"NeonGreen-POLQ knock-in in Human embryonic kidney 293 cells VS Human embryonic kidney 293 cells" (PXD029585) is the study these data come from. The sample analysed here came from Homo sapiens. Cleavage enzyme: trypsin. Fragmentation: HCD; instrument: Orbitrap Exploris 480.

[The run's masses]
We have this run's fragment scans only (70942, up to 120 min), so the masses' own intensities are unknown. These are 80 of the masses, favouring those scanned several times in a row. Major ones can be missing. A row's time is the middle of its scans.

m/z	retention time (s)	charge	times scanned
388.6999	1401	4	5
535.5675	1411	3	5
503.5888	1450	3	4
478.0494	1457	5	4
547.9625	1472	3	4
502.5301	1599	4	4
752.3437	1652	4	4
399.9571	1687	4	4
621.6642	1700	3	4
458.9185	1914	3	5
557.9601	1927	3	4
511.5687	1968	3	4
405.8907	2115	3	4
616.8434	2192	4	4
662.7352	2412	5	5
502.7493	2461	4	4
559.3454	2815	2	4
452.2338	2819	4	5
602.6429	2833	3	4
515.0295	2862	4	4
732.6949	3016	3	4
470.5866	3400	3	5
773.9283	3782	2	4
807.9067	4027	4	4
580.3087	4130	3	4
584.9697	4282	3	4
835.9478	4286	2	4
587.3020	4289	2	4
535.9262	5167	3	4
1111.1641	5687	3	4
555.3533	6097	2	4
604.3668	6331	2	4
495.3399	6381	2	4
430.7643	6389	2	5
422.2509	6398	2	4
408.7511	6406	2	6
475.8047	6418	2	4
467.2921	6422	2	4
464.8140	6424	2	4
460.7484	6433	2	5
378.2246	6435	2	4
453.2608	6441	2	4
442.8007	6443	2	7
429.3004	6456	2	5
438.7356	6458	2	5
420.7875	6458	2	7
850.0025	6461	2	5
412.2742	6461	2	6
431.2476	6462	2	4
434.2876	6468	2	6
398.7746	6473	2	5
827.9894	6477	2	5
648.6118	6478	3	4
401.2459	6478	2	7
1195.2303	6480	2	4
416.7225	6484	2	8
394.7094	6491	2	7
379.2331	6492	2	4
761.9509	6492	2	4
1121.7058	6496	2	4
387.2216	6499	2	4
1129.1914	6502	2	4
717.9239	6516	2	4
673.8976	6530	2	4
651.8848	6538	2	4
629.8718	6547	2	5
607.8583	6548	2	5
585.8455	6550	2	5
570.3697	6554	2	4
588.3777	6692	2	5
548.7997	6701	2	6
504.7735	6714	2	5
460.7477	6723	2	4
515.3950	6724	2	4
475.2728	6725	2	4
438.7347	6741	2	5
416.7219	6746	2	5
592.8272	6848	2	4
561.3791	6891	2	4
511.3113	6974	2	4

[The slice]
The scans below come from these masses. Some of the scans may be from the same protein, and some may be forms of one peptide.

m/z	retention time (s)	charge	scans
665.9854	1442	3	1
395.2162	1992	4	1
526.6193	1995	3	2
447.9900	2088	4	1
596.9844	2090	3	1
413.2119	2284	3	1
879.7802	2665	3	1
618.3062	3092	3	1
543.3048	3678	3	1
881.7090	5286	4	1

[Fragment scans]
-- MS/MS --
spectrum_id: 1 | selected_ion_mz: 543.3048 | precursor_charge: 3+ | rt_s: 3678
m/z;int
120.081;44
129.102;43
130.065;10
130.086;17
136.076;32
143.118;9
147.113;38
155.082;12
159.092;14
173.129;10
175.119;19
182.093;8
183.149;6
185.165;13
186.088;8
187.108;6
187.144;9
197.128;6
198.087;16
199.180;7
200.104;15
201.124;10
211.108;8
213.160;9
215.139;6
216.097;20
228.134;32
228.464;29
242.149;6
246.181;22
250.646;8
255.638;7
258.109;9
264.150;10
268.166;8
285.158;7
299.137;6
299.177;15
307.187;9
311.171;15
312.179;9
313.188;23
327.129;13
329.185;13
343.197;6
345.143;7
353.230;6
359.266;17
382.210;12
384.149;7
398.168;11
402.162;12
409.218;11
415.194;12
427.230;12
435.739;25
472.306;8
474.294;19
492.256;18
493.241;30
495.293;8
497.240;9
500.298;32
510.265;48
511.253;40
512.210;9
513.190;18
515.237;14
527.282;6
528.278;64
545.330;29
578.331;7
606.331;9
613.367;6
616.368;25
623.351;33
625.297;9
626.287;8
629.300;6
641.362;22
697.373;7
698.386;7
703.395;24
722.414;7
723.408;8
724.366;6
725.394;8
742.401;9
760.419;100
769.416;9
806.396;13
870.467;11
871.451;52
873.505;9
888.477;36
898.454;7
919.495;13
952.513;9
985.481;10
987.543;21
Leading candidate: QAINTIVQGSAADIVK
Match confidence: 99%
What each peak is:
129.102 y1-H2O
130.086 y1-NH3
147.113 y1
182.093 b2-H2O
185.165 int(IV-CO)
186.088 int(QG)
187.144 int(TI-CO)
197.128 int(TI-H2O)
198.087 int(NT-H2O)
200.104 b2
213.160 int(IV)
215.139 int(TI)
216.097 int(NT)
228.134 int(IN)
246.181 y2
258.109 int(AAD)
285.158 int(VQG)
313.188 b3
343.197 y7-H2O^2
345.143 int(SAAD)
359.266 y3
409.218 b4-H2O
427.230 b4
435.739 y9-H2O^2
474.294 y4
510.265 b5-H2O
511.253 b5-NH3
528.278 b5
545.330 y5
613.367 a6
616.368 y6
623.351 b6-H2O
641.362 b6
703.395 y7
722.414 b7-H2O
723.408 b7-NH3
742.401 y8-H2O
760.419 y8
870.467 y9-H2O
871.451 y9-NH3
888.477 y9
987.543 y10

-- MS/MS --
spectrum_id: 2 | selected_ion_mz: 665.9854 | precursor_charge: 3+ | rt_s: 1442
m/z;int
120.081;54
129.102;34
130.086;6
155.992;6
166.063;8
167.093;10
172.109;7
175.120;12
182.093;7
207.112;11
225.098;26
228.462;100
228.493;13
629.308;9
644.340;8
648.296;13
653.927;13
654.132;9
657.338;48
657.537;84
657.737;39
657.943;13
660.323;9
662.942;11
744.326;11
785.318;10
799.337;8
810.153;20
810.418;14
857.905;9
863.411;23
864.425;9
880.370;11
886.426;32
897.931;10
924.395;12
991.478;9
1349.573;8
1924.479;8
Leading candidate: SHGHREGMLQSDQTGLSR
Match confidence: 90%
What each peak is:
175.120 y1
225.098 b2
644.340 y6-NH3
660.323 p-NH3^3
744.326 b7-NH3
857.905 y15^2
863.411 y8
886.426 y16^2
991.478 y9

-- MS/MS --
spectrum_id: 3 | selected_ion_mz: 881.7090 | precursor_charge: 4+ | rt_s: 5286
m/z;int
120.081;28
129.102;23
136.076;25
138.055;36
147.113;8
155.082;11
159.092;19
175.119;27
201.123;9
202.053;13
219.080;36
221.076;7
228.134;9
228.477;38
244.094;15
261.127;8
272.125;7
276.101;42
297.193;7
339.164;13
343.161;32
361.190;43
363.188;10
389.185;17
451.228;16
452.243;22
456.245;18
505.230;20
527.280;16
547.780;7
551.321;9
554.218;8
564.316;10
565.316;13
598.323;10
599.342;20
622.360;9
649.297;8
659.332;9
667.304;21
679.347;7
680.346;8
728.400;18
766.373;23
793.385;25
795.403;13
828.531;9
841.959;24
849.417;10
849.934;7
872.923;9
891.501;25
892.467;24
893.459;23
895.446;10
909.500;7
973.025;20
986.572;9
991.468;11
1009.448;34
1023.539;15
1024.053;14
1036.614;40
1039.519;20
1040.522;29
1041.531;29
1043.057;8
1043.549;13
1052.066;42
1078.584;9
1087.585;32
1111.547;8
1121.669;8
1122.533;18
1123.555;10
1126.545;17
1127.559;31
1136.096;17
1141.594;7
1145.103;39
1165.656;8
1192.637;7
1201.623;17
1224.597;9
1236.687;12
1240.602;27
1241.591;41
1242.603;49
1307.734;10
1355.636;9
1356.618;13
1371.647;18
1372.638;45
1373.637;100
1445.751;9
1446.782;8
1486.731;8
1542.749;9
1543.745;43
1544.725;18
Leading candidate: EGHTEIVQDLLDAGTYVNIPDRSGDTVLIGAVR
Match confidence: 99%
What each peak is:
136.076 imm. Y
175.119 y1
228.134 int(GAV)
244.094 int(DAG)
343.161 int(VQD)
456.245 int(IVQD)
505.230 b9^2
554.218 b5
622.360 y12^2
649.297 b6-H2O
667.304 b6
728.400 y14^2
766.373 b7
828.531 y8
841.959 y16^2
891.501 y17^2
973.025 y18^2
1009.448 b9
1023.539 y19^2
1041.531 b29^3
1043.057 y20-H2O^2
1043.549 y20-NH3^2
1052.066 y20^2
1078.584 y21-H2O^2
1087.585 y21^2
1122.533 b10
1136.096 y22-H2O^2
1145.103 y22^2
1192.637 y23-H2O^2
1201.623 y23^2

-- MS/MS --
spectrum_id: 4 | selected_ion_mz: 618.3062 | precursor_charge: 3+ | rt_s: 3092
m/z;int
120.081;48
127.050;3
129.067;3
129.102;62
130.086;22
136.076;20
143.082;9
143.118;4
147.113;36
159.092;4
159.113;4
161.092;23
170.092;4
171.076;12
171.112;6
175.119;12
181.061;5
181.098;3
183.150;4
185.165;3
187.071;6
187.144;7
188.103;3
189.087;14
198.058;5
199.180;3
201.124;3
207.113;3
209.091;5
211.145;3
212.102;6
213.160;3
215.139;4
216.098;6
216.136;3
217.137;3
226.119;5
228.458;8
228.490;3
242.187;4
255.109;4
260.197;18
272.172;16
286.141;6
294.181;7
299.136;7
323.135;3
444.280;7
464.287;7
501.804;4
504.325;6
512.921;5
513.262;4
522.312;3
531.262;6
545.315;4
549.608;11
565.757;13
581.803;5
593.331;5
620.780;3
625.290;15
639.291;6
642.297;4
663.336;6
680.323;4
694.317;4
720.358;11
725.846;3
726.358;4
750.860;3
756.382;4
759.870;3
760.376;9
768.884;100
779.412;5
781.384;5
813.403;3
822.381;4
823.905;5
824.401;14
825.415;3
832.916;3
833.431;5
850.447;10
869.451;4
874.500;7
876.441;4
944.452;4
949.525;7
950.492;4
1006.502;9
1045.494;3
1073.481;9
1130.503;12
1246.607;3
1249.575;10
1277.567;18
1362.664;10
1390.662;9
Leading candidate: TSQPNYRPQGMEGFLK
Match confidence: 99%
What each peak is:
120.081 imm. F
129.102 y1-H2O
130.086 y1-NH3
136.076 imm. Y
147.113 y1
161.092 a2
171.076 b2-H2O
187.071 int(EG)
188.103 int(SQ-CO)
189.087 b2
212.102 int(PN)
216.098 int(SQ)
226.119 int(QP)
242.187 y2-H2O
260.197 y2
299.136 b3-H2O
464.287 y4
581.803 y10^2
593.331 y5
663.336 y11^2
720.358 y12^2
756.382 int(PNYRPQ)
760.376 y13-NH3^2
768.884 y13^2
781.384 y7
823.905 y14-H2O^2
824.401 y14-NH3^2
832.916 y14^2
944.452 b8
1006.502 y9

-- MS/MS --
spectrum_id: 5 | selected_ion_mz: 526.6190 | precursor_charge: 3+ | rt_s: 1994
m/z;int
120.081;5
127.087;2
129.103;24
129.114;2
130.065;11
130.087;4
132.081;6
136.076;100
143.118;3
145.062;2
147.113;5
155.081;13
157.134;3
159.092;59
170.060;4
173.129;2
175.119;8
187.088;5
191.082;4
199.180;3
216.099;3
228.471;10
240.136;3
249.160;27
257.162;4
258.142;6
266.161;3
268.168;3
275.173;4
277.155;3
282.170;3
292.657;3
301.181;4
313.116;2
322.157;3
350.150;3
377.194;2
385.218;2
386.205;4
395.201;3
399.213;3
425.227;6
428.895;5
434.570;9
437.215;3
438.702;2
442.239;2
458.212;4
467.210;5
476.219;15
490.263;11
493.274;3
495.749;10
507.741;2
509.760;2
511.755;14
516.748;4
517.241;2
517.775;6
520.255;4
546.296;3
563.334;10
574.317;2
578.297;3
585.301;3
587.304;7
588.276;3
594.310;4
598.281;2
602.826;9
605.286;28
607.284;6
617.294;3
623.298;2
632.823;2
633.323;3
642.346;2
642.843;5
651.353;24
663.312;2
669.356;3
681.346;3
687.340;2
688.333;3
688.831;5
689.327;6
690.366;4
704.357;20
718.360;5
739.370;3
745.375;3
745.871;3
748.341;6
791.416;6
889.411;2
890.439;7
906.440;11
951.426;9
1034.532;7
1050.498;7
Leading candidate: YLPGIKDNNPYRK
Match confidence: 99%
What each peak is:
129.103 y1-H2O
129.114 imm. R
130.087 y1-NH3
136.076 imm. Y
147.113 y1
249.160 a2
268.168 int(LPG)
277.155 b2
282.170 y4^2
385.218 b7-H2O^2
434.570 y11^3
442.239 b8-H2O^2
517.775 y8^2
563.334 y4
574.317 y9^2
594.310 y10-NH3^2
602.826 y10^2
642.346 y11-H2O^2
642.843 y11-NH3^2
651.353 y11^2
791.416 y6
889.411 y7-NH3
906.440 y7
1034.532 y8
Probable co-eluting peptide: HKEPGSGSGGGVYWVDSQQK (4+), giving b2 266.161, y2 275.173, y4 490.263, y5 605.286, y6 704.357, y7 890.439, b11 951.426, b12 1050.498

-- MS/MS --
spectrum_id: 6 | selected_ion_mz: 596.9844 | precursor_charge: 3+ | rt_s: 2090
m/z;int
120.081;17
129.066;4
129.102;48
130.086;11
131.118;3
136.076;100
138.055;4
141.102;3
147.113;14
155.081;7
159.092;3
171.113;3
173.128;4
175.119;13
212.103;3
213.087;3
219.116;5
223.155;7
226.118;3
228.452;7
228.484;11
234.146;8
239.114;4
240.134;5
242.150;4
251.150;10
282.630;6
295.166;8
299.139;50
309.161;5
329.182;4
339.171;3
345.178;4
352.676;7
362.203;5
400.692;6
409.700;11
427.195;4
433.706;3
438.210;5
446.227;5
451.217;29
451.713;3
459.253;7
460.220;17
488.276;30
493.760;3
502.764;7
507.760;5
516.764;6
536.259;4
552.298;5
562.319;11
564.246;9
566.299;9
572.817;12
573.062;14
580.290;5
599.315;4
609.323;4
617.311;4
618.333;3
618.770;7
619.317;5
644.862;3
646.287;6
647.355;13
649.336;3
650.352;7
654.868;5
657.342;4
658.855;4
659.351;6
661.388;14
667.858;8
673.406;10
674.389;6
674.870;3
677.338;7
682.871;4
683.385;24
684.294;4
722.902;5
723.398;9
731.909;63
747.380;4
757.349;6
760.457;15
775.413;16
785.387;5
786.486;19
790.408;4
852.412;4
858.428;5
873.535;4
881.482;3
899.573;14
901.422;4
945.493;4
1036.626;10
Leading candidate: YYPGGSQHLISRPSVK
Match confidence: 99%
What each peak is:
129.102 y1-H2O
130.086 y1-NH3
136.076 imm. Y
147.113 y1
212.103 int(PGG)
299.139 a2
427.195 int(PGGSQ)
488.276 y14^3
654.868 y12^2
673.406 y6
674.389 y13-H2O^2
674.870 y13-NH3^2
683.385 y13^2
722.902 y14-H2O^2
723.398 y14-NH3^2
731.909 y14^2
786.486 y7
899.573 y8
1036.626 y9

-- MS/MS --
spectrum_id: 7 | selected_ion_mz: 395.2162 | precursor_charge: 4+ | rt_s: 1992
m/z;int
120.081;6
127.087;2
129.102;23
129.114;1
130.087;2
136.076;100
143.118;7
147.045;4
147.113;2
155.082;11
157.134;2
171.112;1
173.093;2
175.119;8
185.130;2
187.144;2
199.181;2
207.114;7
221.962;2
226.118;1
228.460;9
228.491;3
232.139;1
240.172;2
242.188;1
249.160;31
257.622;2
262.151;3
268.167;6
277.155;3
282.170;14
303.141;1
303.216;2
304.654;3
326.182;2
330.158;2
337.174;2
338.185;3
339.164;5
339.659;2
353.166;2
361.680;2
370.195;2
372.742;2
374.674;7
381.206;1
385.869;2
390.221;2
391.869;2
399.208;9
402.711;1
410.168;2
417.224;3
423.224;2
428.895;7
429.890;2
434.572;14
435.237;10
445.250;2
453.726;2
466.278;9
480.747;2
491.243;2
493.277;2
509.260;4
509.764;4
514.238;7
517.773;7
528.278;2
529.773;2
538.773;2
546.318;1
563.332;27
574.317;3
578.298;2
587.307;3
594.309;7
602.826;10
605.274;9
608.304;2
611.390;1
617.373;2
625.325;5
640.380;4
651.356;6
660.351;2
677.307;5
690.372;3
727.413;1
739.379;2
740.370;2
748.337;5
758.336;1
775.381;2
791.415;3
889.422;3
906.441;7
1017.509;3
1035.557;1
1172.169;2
Same neutral mass as scan 5, at another charge and at about the same time. Shared peaks include that scan's y4^2, y6, y7, y8^2, y9^2, y10^2, y11^2 and y11^3.
Leading candidate: YLPGIKDNNPYRK
Match confidence: 99%
What each peak is:
127.087 int(PG-CO)
129.102 y1-H2O
129.114 imm. R
130.087 y1-NH3
136.076 imm. Y
143.118 int(GI-CO)
147.113 y1
155.082 int(PG)
171.112 int(GI)
242.188 int(IK)
249.160 a2
268.167 int(LPG)
277.155 b2
282.170 y4^2
303.216 y2
326.182 y11^4
417.224 int(PYR)
434.572 y11^3
453.726 y7^2
466.278 y3
509.260 y8-NH3^2
509.764 y8-NH3^2 iso1
517.773 y8^2
563.332 y4
574.317 y9^2
594.309 y10-NH3^2
602.826 y10^2
651.356 y11^2
660.351 y5-NH3
791.415 y6
889.422 y7-NH3
906.441 y7
1017.509 y8-NH3

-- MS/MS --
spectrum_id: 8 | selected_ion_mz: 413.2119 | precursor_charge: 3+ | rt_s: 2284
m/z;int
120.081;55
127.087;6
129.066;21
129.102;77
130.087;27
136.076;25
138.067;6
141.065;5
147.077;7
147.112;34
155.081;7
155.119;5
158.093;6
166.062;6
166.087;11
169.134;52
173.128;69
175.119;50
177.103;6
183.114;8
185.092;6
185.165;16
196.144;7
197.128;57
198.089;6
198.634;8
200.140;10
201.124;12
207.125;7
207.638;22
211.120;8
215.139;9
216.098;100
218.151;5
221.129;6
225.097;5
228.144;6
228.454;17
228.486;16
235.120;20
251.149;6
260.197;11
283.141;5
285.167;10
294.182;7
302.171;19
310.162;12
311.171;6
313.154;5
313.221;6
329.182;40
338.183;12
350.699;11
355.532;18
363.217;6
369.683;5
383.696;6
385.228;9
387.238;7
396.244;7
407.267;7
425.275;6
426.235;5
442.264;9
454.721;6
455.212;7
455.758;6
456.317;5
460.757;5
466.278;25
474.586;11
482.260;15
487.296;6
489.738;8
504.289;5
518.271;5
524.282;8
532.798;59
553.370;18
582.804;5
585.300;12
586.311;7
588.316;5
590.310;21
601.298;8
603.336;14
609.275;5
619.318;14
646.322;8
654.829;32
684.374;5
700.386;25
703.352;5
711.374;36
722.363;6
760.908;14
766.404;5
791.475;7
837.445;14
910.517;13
Leading candidate: QLETFHSTFK
Match confidence: 90%
What each peak is:
120.081 imm. F
129.102 y1-H2O
130.087 y1-NH3
147.112 y1
294.182 y2
310.162 y5^2
369.683 b6-H2O^2
383.696 y6^2
455.212 b4-NH3
482.260 y4
489.738 y8-H2O^2
601.298 b5-H2O
619.318 b5

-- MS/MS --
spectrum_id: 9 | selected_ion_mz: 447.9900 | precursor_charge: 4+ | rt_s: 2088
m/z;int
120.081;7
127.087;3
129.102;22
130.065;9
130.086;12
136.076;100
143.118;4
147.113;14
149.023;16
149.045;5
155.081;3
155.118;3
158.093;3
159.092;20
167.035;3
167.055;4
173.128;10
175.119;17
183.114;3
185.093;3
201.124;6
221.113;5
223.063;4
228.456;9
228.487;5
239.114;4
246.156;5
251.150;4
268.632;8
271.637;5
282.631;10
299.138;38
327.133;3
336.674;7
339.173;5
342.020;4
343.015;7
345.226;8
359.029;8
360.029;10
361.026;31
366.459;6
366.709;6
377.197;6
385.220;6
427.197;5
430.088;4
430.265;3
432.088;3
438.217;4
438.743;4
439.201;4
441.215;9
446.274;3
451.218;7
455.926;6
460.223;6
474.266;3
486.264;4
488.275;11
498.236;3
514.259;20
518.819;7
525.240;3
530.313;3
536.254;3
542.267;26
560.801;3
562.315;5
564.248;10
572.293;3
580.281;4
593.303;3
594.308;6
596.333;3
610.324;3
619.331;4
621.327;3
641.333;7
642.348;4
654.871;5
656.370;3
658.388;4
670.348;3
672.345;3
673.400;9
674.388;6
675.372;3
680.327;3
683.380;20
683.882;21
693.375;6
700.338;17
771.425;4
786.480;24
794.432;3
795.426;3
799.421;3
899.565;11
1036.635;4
The same neutral mass as scan 6, at another charge and at about the same time. Shared peaks include scan 6's y1, y6, y7, y8, y9, y12^2, y13^2 and y14^3.
Leading candidate: YYPGGSQHLISRPSVK
Match confidence: 99%
What each peak is:
129.102 y1-H2O
130.086 y1-NH3
136.076 imm. Y
147.113 y1
299.138 a2
327.133 b2
366.459 y14^4
366.709 y14^4 iso1
430.265 y4
455.926 y13^3
488.275 y14^3
518.819 y9^2
564.248 int(PGGSQH)
654.871 y12^2
656.370 y6-NH3
673.400 y6
683.380 y13^2
683.882 y13^2 iso1
786.480 y7
899.565 y8
1036.635 y9

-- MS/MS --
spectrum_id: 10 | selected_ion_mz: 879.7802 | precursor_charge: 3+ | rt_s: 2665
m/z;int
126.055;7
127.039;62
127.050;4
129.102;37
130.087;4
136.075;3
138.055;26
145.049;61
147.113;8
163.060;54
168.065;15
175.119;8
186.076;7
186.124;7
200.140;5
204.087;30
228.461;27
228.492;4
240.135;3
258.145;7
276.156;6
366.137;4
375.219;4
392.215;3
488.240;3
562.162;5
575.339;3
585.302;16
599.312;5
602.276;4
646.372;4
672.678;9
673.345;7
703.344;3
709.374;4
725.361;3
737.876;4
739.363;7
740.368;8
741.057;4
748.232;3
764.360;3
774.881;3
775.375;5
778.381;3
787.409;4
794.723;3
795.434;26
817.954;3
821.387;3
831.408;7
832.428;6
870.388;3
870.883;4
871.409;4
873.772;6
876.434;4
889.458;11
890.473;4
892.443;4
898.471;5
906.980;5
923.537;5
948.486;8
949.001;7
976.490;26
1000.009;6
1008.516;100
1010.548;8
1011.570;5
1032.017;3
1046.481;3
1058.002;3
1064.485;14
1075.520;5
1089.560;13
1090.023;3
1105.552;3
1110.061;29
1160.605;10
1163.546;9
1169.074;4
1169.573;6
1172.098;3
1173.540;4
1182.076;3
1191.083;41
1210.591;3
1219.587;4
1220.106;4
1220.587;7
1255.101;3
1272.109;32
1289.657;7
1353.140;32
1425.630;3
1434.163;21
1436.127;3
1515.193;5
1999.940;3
Leading candidate: KATSTSTSGAGDVGKEALSGGEASLVEK
Match confidence: 99%
What each peak is:
129.102 y1-H2O
130.087 y1-NH3
147.113 y1
200.140 b2
258.145 y2-H2O
276.156 y2
375.219 y3
575.339 y5
602.276 b14-NH3^2
646.372 y6
709.374 y14^2
739.363 b16^2
774.881 b17^2
821.387 b9
831.408 b18^2
832.428 y8
873.772 p-H2O^3
889.458 y9
892.443 b10
976.490 y10
1032.017 b23^2
1046.481 b12-H2O
1064.485 b12
1075.520 b24^2
1089.560 y11
1160.605 y12
1163.546 b13
1169.074 y25^2
1169.573 y25^2 iso1
1210.591 y26-H2O^2
1219.587 y26^2
1220.587 b14
1255.101 y27^2
1289.657 y13

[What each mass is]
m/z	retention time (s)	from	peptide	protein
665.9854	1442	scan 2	SHGHREGMLQSDQTGLSR	POLQ
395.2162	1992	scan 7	YLPGIKDNNPYRK	POLQ
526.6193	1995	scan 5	YLPGIKDNNPYRK	POLQ
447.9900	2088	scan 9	YYPGGSQHLISRPSVK	KIDINS220
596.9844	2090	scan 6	YYPGGSQHLISRPSVK	KIDINS220
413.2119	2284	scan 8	QLETFHSTFK	POLQ
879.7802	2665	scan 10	KATSTSTSGAGDVGKEALSGGEASLVEK	MAP7D2
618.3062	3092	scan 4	TSQPNYRPQGMEGFLK	MAP7D2
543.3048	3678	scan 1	QAINTIVQGSAADIVK	POLQ
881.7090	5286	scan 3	EGHTEIVQDLLDAGTYVNIPDRSGDTVLIGAVR	KIDINS220

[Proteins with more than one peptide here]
- Scans 1, 2, 5, 7 and 8: 4 peptides of DNA polymerase theta (POLQ, O75417). These scans cover residues 2449-2461, 2467-2482 and 2491-2518 of its 2590 residues.
- Scans 3, 6 and 9: 2 peptides of Kinase D-interacting substrate of 220 kDa (KIDINS220, Q9ULH0). These scans cover residues 246-278 and 1150-1165 of its 1771 residues.
- Scans 4 and 10: 2 peptides of MAP7 domain-containing protein 2 (MAP7D2, Q96T17). These scans cover residues 35-50 and 228-255 of its 732 residues.